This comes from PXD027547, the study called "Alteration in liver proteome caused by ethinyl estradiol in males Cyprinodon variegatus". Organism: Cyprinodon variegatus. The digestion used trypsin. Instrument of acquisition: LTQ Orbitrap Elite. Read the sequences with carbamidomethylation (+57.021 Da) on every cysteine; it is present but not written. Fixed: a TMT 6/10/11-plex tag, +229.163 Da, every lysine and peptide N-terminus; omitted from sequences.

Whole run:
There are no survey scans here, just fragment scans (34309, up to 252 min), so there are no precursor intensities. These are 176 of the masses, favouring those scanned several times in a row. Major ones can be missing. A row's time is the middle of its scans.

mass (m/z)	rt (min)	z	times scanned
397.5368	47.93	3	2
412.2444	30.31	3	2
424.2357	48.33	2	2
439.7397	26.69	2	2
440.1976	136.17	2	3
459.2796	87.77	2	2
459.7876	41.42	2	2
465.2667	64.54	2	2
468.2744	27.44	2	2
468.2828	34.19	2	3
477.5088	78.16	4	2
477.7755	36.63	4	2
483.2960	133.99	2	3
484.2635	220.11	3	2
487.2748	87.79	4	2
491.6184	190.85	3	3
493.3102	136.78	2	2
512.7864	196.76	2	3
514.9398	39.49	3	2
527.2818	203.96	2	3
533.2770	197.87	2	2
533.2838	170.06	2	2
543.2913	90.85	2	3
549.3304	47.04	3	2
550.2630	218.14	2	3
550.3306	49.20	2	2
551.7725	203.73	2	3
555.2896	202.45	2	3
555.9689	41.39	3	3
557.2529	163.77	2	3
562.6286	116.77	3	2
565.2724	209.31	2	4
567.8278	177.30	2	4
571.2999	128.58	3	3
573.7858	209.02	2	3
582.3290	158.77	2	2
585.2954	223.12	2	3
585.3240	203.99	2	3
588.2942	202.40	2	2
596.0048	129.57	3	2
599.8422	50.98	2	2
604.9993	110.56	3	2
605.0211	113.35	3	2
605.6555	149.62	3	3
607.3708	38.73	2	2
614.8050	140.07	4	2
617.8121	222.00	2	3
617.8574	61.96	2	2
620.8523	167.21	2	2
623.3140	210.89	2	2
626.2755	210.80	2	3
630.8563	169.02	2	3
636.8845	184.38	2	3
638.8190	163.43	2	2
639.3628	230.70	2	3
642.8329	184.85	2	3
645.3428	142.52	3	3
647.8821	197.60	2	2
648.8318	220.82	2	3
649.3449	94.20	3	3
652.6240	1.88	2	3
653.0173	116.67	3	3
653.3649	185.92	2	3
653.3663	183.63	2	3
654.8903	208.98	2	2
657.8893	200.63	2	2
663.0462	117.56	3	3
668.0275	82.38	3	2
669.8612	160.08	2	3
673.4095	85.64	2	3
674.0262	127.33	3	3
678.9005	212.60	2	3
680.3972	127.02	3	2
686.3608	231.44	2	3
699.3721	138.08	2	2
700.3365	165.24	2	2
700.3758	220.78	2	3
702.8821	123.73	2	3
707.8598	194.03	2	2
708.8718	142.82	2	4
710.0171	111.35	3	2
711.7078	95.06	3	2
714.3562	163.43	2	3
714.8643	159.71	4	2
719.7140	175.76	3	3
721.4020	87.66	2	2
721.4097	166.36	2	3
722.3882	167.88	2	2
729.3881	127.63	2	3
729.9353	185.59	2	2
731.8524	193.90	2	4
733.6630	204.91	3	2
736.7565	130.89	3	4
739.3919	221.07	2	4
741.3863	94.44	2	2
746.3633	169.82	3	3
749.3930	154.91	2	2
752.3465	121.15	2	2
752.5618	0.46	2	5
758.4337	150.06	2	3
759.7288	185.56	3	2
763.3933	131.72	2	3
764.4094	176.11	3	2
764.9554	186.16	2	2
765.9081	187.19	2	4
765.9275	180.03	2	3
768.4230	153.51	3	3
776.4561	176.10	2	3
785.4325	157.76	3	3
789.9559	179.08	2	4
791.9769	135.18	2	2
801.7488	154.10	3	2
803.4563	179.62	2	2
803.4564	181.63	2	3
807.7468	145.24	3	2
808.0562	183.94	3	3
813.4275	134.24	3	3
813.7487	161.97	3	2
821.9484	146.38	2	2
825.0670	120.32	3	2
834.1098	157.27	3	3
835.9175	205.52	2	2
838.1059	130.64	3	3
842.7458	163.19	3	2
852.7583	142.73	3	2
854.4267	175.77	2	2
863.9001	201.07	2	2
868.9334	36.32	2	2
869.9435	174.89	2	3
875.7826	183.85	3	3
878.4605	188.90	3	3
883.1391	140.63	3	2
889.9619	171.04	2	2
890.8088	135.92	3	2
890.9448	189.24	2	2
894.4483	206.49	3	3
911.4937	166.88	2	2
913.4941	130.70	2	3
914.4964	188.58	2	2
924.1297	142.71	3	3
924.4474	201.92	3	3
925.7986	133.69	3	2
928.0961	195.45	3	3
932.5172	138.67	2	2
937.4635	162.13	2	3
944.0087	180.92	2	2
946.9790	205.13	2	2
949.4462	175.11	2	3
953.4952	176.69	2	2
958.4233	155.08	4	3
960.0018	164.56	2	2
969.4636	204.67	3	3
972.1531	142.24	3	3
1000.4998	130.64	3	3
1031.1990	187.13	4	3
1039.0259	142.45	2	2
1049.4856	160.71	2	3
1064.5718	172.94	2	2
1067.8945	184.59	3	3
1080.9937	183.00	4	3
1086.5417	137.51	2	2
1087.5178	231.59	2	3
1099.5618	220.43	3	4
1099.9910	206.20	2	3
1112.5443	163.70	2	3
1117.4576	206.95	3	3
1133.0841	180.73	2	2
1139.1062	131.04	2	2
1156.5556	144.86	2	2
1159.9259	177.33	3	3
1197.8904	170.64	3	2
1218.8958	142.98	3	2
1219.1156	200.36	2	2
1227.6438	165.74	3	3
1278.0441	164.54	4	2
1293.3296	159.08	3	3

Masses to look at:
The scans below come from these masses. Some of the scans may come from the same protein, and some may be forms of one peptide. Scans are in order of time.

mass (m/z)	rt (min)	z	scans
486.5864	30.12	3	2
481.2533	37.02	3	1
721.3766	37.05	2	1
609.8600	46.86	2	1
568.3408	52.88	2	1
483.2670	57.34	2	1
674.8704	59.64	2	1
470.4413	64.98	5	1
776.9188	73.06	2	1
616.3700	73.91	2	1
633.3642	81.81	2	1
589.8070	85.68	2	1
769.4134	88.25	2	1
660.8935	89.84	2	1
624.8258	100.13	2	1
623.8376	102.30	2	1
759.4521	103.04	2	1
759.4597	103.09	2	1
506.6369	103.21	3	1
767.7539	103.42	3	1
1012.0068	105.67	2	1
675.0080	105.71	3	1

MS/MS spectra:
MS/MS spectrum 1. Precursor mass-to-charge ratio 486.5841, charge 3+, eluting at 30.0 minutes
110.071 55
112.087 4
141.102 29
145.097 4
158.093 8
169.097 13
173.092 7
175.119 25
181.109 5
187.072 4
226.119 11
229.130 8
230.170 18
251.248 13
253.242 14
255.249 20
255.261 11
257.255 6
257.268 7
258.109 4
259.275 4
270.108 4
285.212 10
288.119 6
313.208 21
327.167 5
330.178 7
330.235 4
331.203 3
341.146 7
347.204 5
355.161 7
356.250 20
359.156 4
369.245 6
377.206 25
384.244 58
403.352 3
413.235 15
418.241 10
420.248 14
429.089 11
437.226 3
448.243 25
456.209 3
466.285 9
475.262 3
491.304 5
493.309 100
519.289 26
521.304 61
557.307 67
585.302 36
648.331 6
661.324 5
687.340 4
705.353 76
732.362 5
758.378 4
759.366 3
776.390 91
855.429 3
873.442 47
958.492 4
Fragment matches: y_1 175.119, y_3 347.204, y_4 418.241, y_5 519.289, y_6 648.331, y_7 705.353, y_8 776.390, y_9 873.442, y_9²⁺ 437.226, b_1 377.206, b_2 448.243, b_3 585.302, y_1-NH3 158.093, y_2-NH3 229.130, y_3-NH3 330.178, y_7-H2O 687.340, y_8-H2O 758.378, y_8-NH3 759.366, y_9-H2O 855.429, b_2-CH4SO 384.244, b_3-CH4SO 521.304, a_2 420.248, a_3 557.307, int PA-CO 141.102, int TA-CO 145.097, int PA 169.097, int TA 173.092, int GE 187.072, int PAG 226.119, int AGE 258.109, int GET-H2O 270.108, int GET 288.119, int PAGE 355.161, int AGET 359.156, int PAGET 456.209, immonium H 110.071, immonium R-NH3 112.087, intact tag 230.170
First choice: M[+15.9949]AHPAGETATAR
How sure: 0.99
Other contenders: none in contention
Protein: (S)-2-hydroxy-acid oxidase (A0A3Q2CDN7)

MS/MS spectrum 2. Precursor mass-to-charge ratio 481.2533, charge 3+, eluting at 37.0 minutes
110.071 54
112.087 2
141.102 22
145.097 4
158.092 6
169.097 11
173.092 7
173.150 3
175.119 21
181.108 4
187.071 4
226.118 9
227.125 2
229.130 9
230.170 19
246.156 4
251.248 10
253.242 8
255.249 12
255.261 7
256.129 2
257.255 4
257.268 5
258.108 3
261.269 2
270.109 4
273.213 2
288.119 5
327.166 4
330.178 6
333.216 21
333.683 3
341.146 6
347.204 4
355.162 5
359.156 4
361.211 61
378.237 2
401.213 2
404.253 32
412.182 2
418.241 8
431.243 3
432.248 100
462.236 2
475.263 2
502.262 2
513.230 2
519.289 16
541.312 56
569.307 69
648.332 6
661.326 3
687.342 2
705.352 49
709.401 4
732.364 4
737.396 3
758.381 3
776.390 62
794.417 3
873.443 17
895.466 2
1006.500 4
Against scan 1, the neutral mass is about 15.99 Da lighter. Shared peaks include that scan's y_1, y_3, y_4, y_5, y_6, y_7, y_8 and y_9. Moved by the same mass: scan 1's b_1 to 361.211, b_2 to 432.248, b_3 to 569.307.
Fragment matches: y_1 175.119, y_2 246.156, y_3 347.204, y_4 418.241, y_5 519.289, y_6 648.332, y_7 705.352, y_8 776.390, y_9 873.443, b_1 361.211, b_2 432.248, b_3 569.307, b_4²⁺ 333.683, b_5 737.396, b_6 794.417, b_7²⁺ 462.236, y_1-NH3 158.092, y_2-NH3 229.130, y_3-NH3 330.178, y_4-NH3 401.213, y_5-NH3 502.262, y_7-H2O 687.342, y_8-H2O 758.381, b_8-H2O 1006.500, a_1 333.216, a_2 404.253, a_3 541.312, a_5 709.401, int PA-CO 141.102, int TA-CO 145.097, int PA 169.097, int TA 173.092, int GE 187.071, int PAG 226.118, int AGE 258.108, int GET-H2O 270.109, int GET 288.119, int PAGE 355.162, int AGET 359.156, immonium H 110.071, immonium R-NH3 112.087, intact tag 230.170
First choice: MAHPAGETATAR
How sure: 0.99
Other contenders: none in contention
Protein: (S)-2-hydroxy-acid oxidase (A0A3Q2CDN7)

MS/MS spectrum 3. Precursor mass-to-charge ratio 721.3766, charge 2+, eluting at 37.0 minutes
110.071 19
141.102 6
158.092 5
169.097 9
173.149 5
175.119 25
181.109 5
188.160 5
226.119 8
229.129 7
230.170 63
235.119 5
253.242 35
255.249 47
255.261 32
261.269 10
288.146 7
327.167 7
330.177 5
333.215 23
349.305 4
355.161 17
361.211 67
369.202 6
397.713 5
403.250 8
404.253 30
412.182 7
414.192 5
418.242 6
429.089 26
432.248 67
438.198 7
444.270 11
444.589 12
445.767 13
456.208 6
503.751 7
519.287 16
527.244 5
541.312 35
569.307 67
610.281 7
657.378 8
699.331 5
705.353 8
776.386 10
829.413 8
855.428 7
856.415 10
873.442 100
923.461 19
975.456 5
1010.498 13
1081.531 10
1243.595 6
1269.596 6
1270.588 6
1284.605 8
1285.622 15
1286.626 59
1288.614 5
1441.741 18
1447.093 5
The same neutral mass as scan 2, in a different charge state and at about the same time. Recurring here: scan 2's b_2, b_3, y_1, y_4, y_5, y_7, y_8 and y_9.
Fragment matches: y_1 175.119, y_4 418.242, y_5 519.287, y_7 705.353, y_8 776.386, y_9 873.442, y_10 1010.498, y_11 1081.531, b_1 361.211, b_2 432.248, b_3 569.307, b_6²⁺ 397.713, b_7 923.461, y_1-NH3 158.092, y_2-NH3 229.129, y_3-NH3 330.177, y_9-H2O 855.428, y_9-NH3 856.415, b_8-H2O²⁺ 503.751, a_1 333.215, a_2 404.253, a_3 541.312, p 1441.741, int PA-CO 141.102, int PA 169.097, int PAG 226.119, int HP 235.119, int PAGE 355.161, int PAGET 456.208, int PAGETA 527.244, immonium H 110.071, intact tag 230.170
First choice: MAHPAGETATAR
How sure: 0.99
Other contenders: none in contention
Protein: (S)-2-hydroxy-acid oxidase (A0A3Q2CDN7)

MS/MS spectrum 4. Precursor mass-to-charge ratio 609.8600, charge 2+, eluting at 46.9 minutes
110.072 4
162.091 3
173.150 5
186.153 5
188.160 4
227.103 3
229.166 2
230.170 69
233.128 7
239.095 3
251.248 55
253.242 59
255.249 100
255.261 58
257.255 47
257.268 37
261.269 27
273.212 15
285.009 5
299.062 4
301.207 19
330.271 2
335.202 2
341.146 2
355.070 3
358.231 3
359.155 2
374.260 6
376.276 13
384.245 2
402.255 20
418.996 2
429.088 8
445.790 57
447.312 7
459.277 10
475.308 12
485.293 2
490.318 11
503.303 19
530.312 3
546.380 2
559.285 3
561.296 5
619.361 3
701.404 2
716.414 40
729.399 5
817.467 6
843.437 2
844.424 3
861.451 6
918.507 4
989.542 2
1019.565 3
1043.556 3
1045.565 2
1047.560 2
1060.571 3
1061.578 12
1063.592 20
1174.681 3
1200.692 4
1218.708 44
Fragment matches: y_1 376.276, y_2 490.318, y_3 619.361, y_4 716.414, y_5 817.467, y_6 918.507, b_1 301.207, b_2 402.255, b_3 503.303, b_5 729.399, b_6 843.437, b_2-H2O 384.245, b_3-H2O 485.293, a_1 273.212, a_2 374.260, a_3 475.308, a_5 701.404, p 1218.708, int PEN 341.146, intact tag 230.170
First choice: ATTPENK
How sure: 0.99
Other contenders: none in contention
Protein: Desmocollin 1 (DSC1, A0A3Q2EI33)

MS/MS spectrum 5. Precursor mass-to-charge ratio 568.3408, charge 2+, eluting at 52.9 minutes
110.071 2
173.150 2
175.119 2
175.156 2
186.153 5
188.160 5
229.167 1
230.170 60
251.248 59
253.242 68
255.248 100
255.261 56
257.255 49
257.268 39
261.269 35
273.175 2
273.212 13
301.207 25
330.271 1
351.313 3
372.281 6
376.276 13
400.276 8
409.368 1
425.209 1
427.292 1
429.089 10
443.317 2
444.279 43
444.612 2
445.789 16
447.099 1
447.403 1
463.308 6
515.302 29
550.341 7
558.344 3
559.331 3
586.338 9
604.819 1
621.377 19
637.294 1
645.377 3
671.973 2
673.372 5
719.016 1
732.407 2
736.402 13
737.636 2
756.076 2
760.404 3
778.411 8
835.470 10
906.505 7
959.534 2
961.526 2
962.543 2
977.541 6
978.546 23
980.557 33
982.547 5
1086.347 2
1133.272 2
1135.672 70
Fragment matches: y_1 376.276, y_2 463.308, y_3 550.341, y_4 621.377, y_5 736.402, y_6 835.470, b_1 301.207, b_2 400.276, b_3 515.302, b_4 586.338, b_5 673.372, b_6 760.404, a_1 273.212, a_2 372.281, a_4 558.344, a_5 645.377, a_6 732.407, p-H2O²⁺ 559.331, p 1135.672, intact tag 230.170
First choice: AVDASSK
How sure: 0.99
Other contenders: none in contention
Protein: Desmocollin 1 (DSC1, A0A3Q2EI33)

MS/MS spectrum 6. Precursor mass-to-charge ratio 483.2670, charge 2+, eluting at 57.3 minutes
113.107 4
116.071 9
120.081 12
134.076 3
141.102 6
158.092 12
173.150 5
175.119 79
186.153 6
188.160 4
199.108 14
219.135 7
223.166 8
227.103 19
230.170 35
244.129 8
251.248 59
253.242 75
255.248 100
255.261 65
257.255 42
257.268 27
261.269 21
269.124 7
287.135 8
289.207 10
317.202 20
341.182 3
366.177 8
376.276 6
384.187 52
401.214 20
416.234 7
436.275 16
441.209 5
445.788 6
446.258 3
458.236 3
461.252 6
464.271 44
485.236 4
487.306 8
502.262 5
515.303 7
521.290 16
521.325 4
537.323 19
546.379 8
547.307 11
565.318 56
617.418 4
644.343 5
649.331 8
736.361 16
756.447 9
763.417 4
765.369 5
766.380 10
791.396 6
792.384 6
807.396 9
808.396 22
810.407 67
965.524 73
Fragment matches: -
First choice: no peptide assigned

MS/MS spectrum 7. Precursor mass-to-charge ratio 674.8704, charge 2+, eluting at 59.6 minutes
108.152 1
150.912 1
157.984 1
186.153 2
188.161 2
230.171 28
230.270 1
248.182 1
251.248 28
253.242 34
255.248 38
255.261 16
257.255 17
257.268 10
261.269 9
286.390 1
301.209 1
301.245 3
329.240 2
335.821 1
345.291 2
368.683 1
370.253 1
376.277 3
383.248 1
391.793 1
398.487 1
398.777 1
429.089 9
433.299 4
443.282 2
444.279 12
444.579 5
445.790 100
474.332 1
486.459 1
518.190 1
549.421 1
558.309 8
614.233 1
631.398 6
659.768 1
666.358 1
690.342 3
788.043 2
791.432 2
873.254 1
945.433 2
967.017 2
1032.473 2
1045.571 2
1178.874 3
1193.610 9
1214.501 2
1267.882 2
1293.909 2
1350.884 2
Fragment matches: y_1 376.277, y_2 433.299, y_4 631.398, y_5 791.432, b_1 329.240, b_2 443.282, b_3 558.309, a_1 301.245, p-NH3²⁺ 666.358, intact tag 230.171
First choice: VNDCPTGK
How sure: 0.90
Other contenders: none in contention
Protein: Rapunzel 4 (A0A3Q2CU70)

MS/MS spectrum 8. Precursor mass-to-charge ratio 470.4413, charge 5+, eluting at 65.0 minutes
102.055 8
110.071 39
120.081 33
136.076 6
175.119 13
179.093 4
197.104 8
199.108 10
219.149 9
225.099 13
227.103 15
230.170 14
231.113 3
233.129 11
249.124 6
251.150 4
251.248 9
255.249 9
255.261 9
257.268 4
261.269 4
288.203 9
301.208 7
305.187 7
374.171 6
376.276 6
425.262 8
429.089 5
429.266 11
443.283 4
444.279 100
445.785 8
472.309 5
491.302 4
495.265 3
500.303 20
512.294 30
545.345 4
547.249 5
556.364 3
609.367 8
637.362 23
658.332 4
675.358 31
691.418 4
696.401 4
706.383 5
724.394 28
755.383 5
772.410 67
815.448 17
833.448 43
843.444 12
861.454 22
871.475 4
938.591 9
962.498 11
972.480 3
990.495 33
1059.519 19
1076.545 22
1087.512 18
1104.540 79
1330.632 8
Fragment matches: y_1 175.119, y_2 288.203, y_3 425.262, y_4 512.294, y_5 675.358, y_6 772.410, y_7 871.475, b_1 301.208, b_2 429.266, b_3 500.303, b_4 637.362, b_5 724.394, b_6 861.454, b_7 990.495, b_8 1104.540, b_10 1330.632, y_4-NH3 495.265, y_5-NH3 658.332, y_6-NH3 755.383, b_5-H2O 706.383, b_6-H2O 843.444, b_7-H2O 972.480, b_8-NH3 1087.512, a_3 472.309, a_4 609.367, a_5 696.401, a_7 962.498, a_8 1076.545, int HS-CO 197.104, int PE-CO 199.108, int HS 225.099, int PE 227.103, int HL 251.150, int PEF 374.171, immonium E 102.055, immonium H 110.071, immonium F 120.081, immonium Y 136.076, intact tag 230.170
First choice: AQAHSHENPEFVPYSHLR
How sure: 0.99
Other contenders: none in contention
Protein: Cytochrome c oxidase subunit (A0A3Q2E4U5)

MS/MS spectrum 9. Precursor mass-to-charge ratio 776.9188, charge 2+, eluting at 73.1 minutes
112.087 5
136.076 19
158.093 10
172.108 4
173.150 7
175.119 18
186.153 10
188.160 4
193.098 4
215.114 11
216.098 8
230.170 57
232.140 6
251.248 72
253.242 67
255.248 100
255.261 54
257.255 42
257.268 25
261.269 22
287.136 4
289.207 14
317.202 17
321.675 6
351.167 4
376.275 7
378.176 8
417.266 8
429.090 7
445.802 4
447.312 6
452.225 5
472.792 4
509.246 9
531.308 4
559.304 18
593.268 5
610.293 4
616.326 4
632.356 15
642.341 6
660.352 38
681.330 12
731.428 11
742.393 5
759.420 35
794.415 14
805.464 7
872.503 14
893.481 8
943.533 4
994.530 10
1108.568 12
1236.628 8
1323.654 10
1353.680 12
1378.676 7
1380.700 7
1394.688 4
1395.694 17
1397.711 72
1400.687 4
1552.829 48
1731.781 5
Fragment matches: y_1 175.119, y_2 232.140, y_4 452.225, y_5 509.246, y_6 610.293, y_7 681.330, y_8 794.415, y_9 893.481, y_10 994.530, y_11 1108.568, y_12 1236.628, b_1 317.202, b_3 559.304, b_4 660.352, b_5 759.420, b_6 872.503, b_7 943.533, y_1-NH3 158.093, y_2-NH3 215.114, y_3-NH3 378.176, y_6-NH3 593.268, b_4-H2O 642.341, b_5-NH3 742.393, a_1 289.207, a_2 417.266, a_3 531.308, a_4 632.356, a_5 731.428, p 1552.829, int TGG 216.098, int ATGG 287.136, immonium R-NH3 112.087, immonium Y 136.076, intact tag 230.170
First choice: SQNTVIATGGYGR
How sure: 0.99
Other contenders: none in contention
Protein: Succinate dehydrogenase [ubiquinone] flavoprotein subunit, mitochondrial (A0A3Q2DQ87)

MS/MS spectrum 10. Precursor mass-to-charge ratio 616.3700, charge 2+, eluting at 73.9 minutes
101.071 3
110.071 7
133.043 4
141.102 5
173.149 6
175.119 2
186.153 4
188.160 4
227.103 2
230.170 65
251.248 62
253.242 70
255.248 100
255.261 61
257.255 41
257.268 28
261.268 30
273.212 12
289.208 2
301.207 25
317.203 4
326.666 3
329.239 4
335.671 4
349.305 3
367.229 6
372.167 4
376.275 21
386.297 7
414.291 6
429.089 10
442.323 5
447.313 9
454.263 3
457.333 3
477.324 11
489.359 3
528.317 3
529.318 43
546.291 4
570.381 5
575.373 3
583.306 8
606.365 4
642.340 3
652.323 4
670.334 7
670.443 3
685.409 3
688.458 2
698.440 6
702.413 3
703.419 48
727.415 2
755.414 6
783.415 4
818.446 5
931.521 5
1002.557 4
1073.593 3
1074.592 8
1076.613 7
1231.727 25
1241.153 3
Fragment matches: y_1 376.275, y_2 477.324, y_3 606.365, y_4 703.419, y_5 818.446, y_6 931.521, b_1 301.207, b_2 414.291, b_3 529.318, b_5 755.414, y_4-H2O 685.409, a_1 273.212, a_2 386.297, a_5 727.415, p 1231.727, intact tag 230.170
First choice: AIDPETK
How sure: 0.99
Other contenders: none in contention
Protein: Desmocollin 1 (DSC1, A0A3Q2EI33)
Likely co-fragmented peptide: HSESLCTDLQAK (3+, m/z 616.33): y_2 447.313, b_2 454.263, y_3 575.373, b_3 583.306, b_4 670.334, y_4 688.458, b_5 783.415

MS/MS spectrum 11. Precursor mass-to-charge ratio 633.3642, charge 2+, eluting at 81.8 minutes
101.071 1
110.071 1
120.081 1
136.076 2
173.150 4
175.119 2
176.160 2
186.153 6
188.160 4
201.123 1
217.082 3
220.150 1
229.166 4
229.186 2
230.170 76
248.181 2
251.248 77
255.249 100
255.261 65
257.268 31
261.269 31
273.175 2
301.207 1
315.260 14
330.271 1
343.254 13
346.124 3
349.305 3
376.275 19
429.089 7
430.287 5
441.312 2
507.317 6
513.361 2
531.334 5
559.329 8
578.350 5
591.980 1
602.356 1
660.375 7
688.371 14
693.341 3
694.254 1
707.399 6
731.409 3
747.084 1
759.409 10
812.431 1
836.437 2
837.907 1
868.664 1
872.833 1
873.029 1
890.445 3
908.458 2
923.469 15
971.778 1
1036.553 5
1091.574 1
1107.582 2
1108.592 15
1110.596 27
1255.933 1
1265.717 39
Fragment matches: y_1 376.275, y_2 507.317, y_3 578.350, y_4 707.399, y_5 836.437, y_6 923.469, b_1 343.254, b_2 430.287, b_3 559.329, b_4 688.371, b_5 759.409, b_6 890.445, a_1 315.260, a_3 531.334, a_4 660.375, a_5 731.409, p 1265.717, intact tag 230.170
First choice: ISEEAMK
How sure: 0.99
Other contenders: none in contention
Protein: Protein phosphatase 1B (A0A3Q2DV21)

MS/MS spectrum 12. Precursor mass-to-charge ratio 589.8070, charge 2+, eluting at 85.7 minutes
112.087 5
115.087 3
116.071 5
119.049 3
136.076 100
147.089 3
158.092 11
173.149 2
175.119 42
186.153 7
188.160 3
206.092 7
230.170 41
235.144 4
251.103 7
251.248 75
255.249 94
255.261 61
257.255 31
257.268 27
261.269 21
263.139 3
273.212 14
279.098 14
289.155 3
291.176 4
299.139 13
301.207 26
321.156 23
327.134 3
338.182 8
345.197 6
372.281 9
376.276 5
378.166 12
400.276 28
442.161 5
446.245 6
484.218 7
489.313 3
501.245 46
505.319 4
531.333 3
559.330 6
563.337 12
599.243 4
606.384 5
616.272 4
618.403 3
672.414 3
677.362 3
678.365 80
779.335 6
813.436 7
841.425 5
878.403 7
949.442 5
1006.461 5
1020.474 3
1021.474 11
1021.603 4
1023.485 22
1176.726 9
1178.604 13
Fragment matches: y_1 175.119, y_2 338.182, y_3 501.245, y_4 616.272, y_5 779.335, y_6 878.403, b_1 301.207, b_2 400.276, b_3 563.337, b_4 678.365, b_5 841.425, y_1-NH3 158.092, y_2-NH3 321.156, y_3-NH3 484.218, y_4-NH3 599.243, a_1 273.212, a_2 372.281, a_5 813.436, p 1178.604, int VY-CO 235.144, int YD-CO 251.103, int VY 263.139, int YD 279.098, int YY-CO 299.139, int YY 327.134, int VYD 378.166, int YDY 442.161, immonium R-NH3 112.087, immonium Y 136.076, intact tag 230.170
First choice: AVYDYYR
How sure: 0.99
Other contenders: none in contention
Protein: (S)-2-hydroxy-acid oxidase (A0A3Q2CDN7)

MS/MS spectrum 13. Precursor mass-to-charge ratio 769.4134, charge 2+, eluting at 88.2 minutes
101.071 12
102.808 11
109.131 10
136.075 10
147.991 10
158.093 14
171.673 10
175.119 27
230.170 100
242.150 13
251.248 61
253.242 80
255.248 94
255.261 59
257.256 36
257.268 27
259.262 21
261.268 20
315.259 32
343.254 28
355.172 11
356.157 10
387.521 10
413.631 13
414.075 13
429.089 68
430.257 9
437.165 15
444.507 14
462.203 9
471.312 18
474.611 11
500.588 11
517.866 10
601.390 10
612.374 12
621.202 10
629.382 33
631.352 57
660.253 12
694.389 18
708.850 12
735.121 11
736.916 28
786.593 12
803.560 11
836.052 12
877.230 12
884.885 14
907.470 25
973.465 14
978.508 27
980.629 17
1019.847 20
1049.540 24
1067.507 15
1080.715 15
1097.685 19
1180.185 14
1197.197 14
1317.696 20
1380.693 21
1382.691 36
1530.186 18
Fragment matches: y_1 175.119, y_6 631.352, y_10 1067.507, b_1 343.254, b_2 471.312, b_4 629.382, b_6 907.470, b_7 978.508, b_8 1049.540, y_1-NH3 158.093, a_1 315.259, a_4 601.390, int AAV 242.150, int ASYD 437.165, immonium Q 101.071, immonium Y 136.075, intact tag 230.170
First choice: LQASYDAAVQSR
How sure: 0.99
Other contenders: none in contention
Protein: CD209 antigen-like protein A (A0A3Q2G6W0)

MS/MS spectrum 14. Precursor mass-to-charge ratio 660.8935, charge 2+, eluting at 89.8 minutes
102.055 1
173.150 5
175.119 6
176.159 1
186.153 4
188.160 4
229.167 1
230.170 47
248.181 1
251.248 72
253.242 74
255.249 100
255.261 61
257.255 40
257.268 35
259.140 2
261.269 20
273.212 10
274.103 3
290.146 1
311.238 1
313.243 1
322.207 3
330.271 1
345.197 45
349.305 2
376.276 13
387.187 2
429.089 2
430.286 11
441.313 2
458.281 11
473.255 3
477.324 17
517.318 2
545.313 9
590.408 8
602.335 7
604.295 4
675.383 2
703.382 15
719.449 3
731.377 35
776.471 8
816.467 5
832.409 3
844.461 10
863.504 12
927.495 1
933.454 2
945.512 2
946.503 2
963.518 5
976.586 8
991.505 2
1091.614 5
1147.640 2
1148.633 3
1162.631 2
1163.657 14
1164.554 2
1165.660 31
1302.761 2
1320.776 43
Fragment matches: y_1 376.276, y_2 477.324, y_3 590.408, y_4 719.449, y_5 776.471, y_6 863.504, y_7 976.586, b_1 345.197, b_2 458.281, b_3 545.313, b_4 602.335, b_5 731.377, b_6 844.461, b_7 945.512, b_7-H2O 927.495, a_2 430.286, a_3 517.318, a_5 703.382, a_6 816.467, p 1320.776, int SGE 274.103, int ISGE 387.187, immonium E 102.055, intact tag 230.170
First choice: DISGEITK
How sure: 0.99
Other contenders: none in contention
Protein: CD209 antigen-like protein A (A0A3Q2G6W0)

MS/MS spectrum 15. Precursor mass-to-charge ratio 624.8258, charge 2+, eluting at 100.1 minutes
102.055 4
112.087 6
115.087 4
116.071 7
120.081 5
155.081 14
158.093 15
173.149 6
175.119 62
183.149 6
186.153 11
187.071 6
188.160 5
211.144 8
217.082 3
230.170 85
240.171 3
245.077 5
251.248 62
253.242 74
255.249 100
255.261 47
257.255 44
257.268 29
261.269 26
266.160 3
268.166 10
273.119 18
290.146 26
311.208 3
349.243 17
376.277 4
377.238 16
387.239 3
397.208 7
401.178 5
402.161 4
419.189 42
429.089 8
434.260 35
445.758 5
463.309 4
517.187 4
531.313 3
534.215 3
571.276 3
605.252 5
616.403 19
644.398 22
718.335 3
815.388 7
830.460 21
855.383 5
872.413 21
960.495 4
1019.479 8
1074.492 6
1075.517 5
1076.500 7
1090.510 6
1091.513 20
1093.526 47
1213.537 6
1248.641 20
Fragment matches: y_1 175.119, y_2 290.146, y_3 419.189, y_4 534.215, y_5 605.252, y_6 718.335, y_7 815.388, y_8 872.413, b_1 377.238, b_2 434.260, b_3 531.313, b_4 644.398, b_6 830.460, y_1-NH3 158.093, y_2-NH3 273.119, y_3-H2O 401.178, y_3-NH3 402.161, y_4-NH3 517.187, y_8-NH3 855.383, a_1 349.243, a_4 616.403, p 1248.641, int GPL 268.166, int PLAD 397.208, immonium E 102.055, immonium R-NH3 112.087, immonium F 120.081, intact tag 230.170
First choice: FGPLADEDR
How sure: 0.99
Other contenders: none in contention
Protein: NADH dehydrogenase [ubiquinone] flavoprotein 1, mitochondrial (NDUFV1, A0A3Q2DAU1)

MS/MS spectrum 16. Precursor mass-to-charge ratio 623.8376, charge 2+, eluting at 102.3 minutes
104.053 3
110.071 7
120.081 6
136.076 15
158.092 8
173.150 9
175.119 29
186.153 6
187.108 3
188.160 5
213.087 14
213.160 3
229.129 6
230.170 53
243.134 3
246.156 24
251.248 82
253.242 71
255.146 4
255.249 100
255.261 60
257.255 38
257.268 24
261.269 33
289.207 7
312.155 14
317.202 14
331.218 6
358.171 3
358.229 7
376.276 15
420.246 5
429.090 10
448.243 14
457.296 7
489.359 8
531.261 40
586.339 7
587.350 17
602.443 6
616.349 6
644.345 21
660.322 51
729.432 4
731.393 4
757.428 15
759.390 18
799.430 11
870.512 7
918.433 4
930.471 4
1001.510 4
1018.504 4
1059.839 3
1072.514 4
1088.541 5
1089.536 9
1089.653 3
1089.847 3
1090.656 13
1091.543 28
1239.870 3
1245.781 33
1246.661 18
Fragment matches: y_1 175.119, y_2 246.156, y_5 587.350, y_7 799.430, y_8 930.471, b_1 317.202, b_2 448.243, b_4 660.322, b_5 759.390, b_7 1001.510, y_1-NH3 158.092, y_2-NH3 229.129, y_3-NH3 358.171, a_1 289.207, a_2 420.246, a_5 731.393, p 1246.661, int PDV 312.155, immonium M 104.053, intact tag 230.170
First choice: SMPDVLEAR
How sure: 0.99
Other contenders: none in contention
Protein: Acid phosphatase 6, lysophosphatidic (A0A3Q2E0Y9)

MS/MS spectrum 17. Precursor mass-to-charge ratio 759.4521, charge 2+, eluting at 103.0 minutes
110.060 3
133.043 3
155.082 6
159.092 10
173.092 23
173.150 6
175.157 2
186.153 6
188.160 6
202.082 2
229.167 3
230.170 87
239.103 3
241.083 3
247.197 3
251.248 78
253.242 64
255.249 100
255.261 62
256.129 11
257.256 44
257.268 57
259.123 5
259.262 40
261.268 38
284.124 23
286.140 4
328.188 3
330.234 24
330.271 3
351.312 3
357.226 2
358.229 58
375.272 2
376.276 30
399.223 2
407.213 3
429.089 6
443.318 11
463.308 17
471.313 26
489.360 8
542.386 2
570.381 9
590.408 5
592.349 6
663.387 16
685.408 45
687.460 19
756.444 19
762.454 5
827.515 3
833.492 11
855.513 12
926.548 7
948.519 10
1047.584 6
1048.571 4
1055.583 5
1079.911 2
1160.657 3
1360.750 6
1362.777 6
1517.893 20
Fragment matches: y_1 376.276, y_2 463.308, y_3 592.349, y_4 663.387, y_5 762.454, y_6 833.492, y_7 948.519, y_8 1047.584, b_1 358.229, b_2 471.313, b_3 570.381, b_4 685.408, b_5 756.444, b_6 855.513, b_7 926.548, b_8 1055.583, a_1 330.234, a_2 443.318, a_3 542.386, a_6 827.515, p 1517.893, int VDA 286.140, int IVD 328.188, int IVDA 399.223, intact tag 230.170
First choice: QIVDAVAESK
How sure: 0.99
Other contenders: none in contention
Protein: H15 domain-containing protein (A0A3Q2DNP9)

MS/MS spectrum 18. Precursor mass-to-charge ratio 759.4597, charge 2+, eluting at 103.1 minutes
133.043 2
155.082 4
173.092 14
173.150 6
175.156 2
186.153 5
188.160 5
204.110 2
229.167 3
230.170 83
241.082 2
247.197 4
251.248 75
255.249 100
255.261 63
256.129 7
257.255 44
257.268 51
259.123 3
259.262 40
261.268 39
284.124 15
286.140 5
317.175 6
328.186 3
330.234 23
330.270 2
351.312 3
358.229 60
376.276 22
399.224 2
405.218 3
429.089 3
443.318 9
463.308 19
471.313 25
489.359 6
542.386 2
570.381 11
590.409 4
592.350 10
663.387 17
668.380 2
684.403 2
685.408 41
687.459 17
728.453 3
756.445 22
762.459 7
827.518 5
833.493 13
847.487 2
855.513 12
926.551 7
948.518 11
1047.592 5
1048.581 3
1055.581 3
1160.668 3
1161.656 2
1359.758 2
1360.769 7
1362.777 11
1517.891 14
The same precursor as scan 17 and at about the same time. Shared peaks include scan 17's y_1, y_2, y_3, y_4, y_5, y_6, y_7 and y_8.
Fragment matches: y_1 376.276, y_2 463.308, y_3 592.350, y_4 663.387, y_5 762.459, y_6 833.493, y_7 948.518, y_8 1047.592, y_9 1160.668, b_1 358.229, b_2 471.313, b_3 570.381, b_4 685.408, b_5 756.445, b_6 855.513, b_7 926.551, b_4-NH3 668.380, a_1 330.234, a_2 443.318, a_3 542.386, a_5 728.453, a_6 827.518, p 1517.891, int VDA 286.140, int IVD 328.186, int IVDA 399.224, intact tag 230.170
First choice: QIVDAVAESK
How sure: 0.90
Other contenders: none in contention
Protein: H15 domain-containing protein (A0A3Q2DNP9)

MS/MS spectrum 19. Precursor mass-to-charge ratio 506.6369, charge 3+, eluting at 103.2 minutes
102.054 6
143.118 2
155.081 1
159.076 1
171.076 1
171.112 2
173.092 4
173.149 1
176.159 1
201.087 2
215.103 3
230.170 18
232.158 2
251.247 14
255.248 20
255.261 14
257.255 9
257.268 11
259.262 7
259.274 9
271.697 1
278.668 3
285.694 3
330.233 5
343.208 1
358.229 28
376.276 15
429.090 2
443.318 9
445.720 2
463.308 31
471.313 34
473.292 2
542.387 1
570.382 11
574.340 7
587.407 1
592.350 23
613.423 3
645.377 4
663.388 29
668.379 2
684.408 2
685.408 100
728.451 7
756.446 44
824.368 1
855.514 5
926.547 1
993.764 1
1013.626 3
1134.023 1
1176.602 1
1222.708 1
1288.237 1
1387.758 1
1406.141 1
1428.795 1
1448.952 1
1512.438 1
Same neutral mass as scan 17, in a different charge state and at about the same time. The peaks in common include that scan's b_4, b_5, b_6, b_7, y_1, y_2, y_3 and y_4.
Fragment matches: y_1 376.276, y_2 463.308, y_2²⁺ 232.158, y_3 592.350, y_4 663.388, b_1 358.229, b_2 471.313, b_3 570.382, b_4 685.408, b_5 756.446, b_6 855.514, b_7 926.547, y_3-H2O 574.340, y_4-H2O 645.377, b_4-NH3 668.379, a_1 330.233, a_2 443.318, a_3 542.387, a_5 728.451, int AV-CO 143.118, int AV 171.112, int AE-CO 173.092, int AE 201.087, int VD 215.103, immonium E 102.054, intact tag 230.170
First choice: QIVDAVAESK
How sure: 0.99
Other contenders: none in contention
Protein: H15 domain-containing protein (A0A3Q2DNP9)

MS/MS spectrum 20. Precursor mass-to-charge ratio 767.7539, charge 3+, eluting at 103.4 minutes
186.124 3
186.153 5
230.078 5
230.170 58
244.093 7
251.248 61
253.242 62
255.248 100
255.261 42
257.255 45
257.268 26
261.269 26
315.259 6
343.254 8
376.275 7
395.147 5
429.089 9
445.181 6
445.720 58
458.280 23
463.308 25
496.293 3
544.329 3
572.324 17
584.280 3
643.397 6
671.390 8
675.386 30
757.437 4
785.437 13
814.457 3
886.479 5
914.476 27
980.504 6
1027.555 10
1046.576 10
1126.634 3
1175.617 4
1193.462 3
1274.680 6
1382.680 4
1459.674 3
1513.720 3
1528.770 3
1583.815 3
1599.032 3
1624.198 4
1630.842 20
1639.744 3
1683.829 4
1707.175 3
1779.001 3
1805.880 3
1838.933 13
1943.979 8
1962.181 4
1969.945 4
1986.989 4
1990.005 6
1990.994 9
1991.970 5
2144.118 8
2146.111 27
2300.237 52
Fragment matches: y_1 376.275, y_2 463.308, y_4 675.386, y_7 1046.576, y_8 1175.617, y_9 1274.680, y_12 1630.842, b_1 343.254, b_2 458.280, b_3 572.324, b_4 671.390, b_5 785.437, b_6 914.476, b_7 1027.555, b_8 1126.634, b_14 1838.933, y_5-NH3 814.457, a_1 315.259, a_3 544.329, a_4 643.397, a_5 757.437, a_6 886.479, intact tag 230.170
First choice: IDNVNEIVETNRPDSK
How sure: 0.99
Other contenders: none in contention
Protein: 26S proteasome non-ATPase regulatory subunit 6 (A0A3Q2G0H4)

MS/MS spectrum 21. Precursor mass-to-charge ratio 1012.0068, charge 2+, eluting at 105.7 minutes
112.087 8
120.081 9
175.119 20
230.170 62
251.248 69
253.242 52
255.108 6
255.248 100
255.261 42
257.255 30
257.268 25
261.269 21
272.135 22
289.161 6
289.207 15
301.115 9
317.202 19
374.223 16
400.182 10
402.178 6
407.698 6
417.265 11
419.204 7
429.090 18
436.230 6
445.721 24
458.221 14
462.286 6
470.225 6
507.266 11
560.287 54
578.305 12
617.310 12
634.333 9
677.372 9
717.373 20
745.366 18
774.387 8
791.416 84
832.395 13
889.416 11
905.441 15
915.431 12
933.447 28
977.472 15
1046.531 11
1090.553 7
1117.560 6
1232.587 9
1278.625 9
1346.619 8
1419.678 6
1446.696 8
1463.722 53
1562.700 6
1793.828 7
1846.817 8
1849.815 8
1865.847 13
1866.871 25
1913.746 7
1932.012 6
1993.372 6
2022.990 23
Fragment matches: y_1 175.119, y_2 289.161, y_3 436.230, y_4 507.266, y_5 578.305, y_6 677.372, y_7 791.416, y_9 977.472, y_10 1090.553, y_12 1278.625, y_14 1463.722, b_1 317.202, b_2 374.223, b_4 560.287, b_5 617.310, b_6 745.366, b_7 832.395, b_8 933.447, b_9 1046.531, b_10 1117.560, b_11 1232.587, b_12 1346.619, y_2-NH3 272.135, y_3-NH3 419.204, y_7-NH3 774.387, y_8-NH3 889.416, y_14-NH3 1446.696, b_8-H2O 915.431, a_1 289.207, a_3 417.265, a_6 717.373, p 2022.990, int DGQ 301.115, int ADNV 400.182, immonium R-NH3 112.087, immonium F 120.081, intact tag 230.170
First choice: SGADGQSTLADNVAAFNR
How sure: 0.99
Other contenders: none in contention
Protein: (S)-2-hydroxy-acid oxidase (A0A3Q2CDN7)

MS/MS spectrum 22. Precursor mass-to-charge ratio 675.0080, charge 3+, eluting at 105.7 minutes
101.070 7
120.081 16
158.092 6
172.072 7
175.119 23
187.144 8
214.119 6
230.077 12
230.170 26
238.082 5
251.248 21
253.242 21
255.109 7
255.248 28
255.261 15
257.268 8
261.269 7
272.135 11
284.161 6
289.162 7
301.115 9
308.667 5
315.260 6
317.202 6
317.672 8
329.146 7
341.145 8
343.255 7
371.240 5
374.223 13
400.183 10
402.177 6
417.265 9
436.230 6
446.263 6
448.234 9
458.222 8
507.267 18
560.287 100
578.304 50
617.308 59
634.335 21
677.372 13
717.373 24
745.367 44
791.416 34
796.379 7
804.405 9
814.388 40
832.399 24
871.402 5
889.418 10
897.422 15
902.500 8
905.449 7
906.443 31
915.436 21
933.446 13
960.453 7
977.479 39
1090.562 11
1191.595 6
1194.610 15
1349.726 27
Same neutral mass as scan 21, in a different charge state and at about the same time. Shared peaks include that scan's y_2, y_3, y_4, y_5, y_6, y_7, y_9 and y_10.
Fragment matches: y_1 175.119, y_2 289.162, y_3 436.230, y_4 507.267, y_5 578.304, y_6 677.372, y_7 791.416, y_8 906.443, y_9 977.479, y_10 1090.562, b_1 317.202, b_2 374.223, b_4 560.287, b_5 617.308, b_6 745.367, b_7 832.399, b_8 933.446, y_1-NH3 158.092, y_2-NH3 272.135, y_8-NH3 889.418, y_9-NH3 960.453, b_7-H2O 814.388, b_8-H2O 915.436, a_3 417.265, a_6 717.373, a_7 804.405, a_8 905.449, int NV 214.119, int DN 230.077, int DGQ 301.115, int DNV 329.146, int ADNV 400.183, immonium Q 101.070, immonium F 120.081, intact tag 230.170
First choice: SGADGQSTLADNVAAFNR
How sure: 0.99
Other contenders: none in contention
Protein: (S)-2-hydroxy-acid oxidase (A0A3Q2CDN7)

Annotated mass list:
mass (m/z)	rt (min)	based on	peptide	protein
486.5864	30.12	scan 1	M[+15.9949]AHPAGETATAR	(S)-2-hydroxy-acid oxidase (A0A3Q2CDN7)
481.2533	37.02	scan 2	MAHPAGETATAR	(S)-2-hydroxy-acid oxidase (A0A3Q2CDN7)
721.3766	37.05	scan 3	MAHPAGETATAR	(S)-2-hydroxy-acid oxidase (A0A3Q2CDN7)
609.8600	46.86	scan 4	ATTPENK	DSC1
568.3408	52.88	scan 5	AVDASSK	DSC1
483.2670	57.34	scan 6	not assigned	-
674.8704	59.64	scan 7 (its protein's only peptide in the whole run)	VNDCPTGK	Rapunzel 4 (A0A3Q2CU70) (rests on one peptide)
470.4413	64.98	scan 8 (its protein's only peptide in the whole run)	AQAHSHENPEFVPYSHLR	Cytochrome c oxidase subunit (A0A3Q2E4U5) (rests on one peptide)
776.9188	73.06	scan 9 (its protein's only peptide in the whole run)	SQNTVIATGGYGR	Succinate dehydrogenase [ubiquinone] flavoprotein subunit, mitochondrial (A0A3Q2DQ87) (rests on one peptide)
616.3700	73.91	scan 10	AIDPETK	DSC1
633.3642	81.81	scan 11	ISEEAMK	Protein phosphatase 1B (A0A3Q2DV21)
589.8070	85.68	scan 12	AVYDYYR	(S)-2-hydroxy-acid oxidase (A0A3Q2CDN7)
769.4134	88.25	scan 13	LQASYDAAVQSR	CD209 antigen-like protein A (A0A3Q2G6W0)
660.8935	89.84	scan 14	DISGEITK	CD209 antigen-like protein A (A0A3Q2G6W0)
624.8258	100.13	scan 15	FGPLADEDR	NDUFV1
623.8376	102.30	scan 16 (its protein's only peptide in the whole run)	SMPDVLEAR	Acid phosphatase 6, lysophosphatidic (A0A3Q2E0Y9) (rests on one peptide)
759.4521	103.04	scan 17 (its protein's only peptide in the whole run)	QIVDAVAESK	H15 domain-containing protein (A0A3Q2DNP9) (rests on one peptide)
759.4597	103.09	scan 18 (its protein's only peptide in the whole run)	QIVDAVAESK	H15 domain-containing protein (A0A3Q2DNP9) (rests on one peptide)
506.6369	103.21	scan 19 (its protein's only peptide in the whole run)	QIVDAVAESK	H15 domain-containing protein (A0A3Q2DNP9) (rests on one peptide)
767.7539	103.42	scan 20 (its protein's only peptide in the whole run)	IDNVNEIVETNRPDSK	26S proteasome non-ATPase regulatory subunit 6 (A0A3Q2G0H4) (rests on one peptide)
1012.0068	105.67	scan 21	SGADGQSTLADNVAAFNR	(S)-2-hydroxy-acid oxidase (A0A3Q2CDN7)
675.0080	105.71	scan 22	SGADGQSTLADNVAAFNR	(S)-2-hydroxy-acid oxidase (A0A3Q2CDN7)

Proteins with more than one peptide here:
- Scans 1, 2, 3, 12, 21 and 22: 3 peptides of (S)-2-hydroxy-acid oxidase (A0A3Q2CDN7). These scans cover residues 22-46 and 85-96 of its 374 residues.
- Scans 4, 5 and 10: 3 peptides of Desmocollin 1 (DSC1, A0A3Q2EI33). These scans cover residues 302-308, 433-439 and 489-495 of its 851 residues.
- Scans 13 and 14: 2 peptides of CD209 antigen-like protein A (A0A3Q2G6W0). These scans cover residues 85-104 of its 306 residues.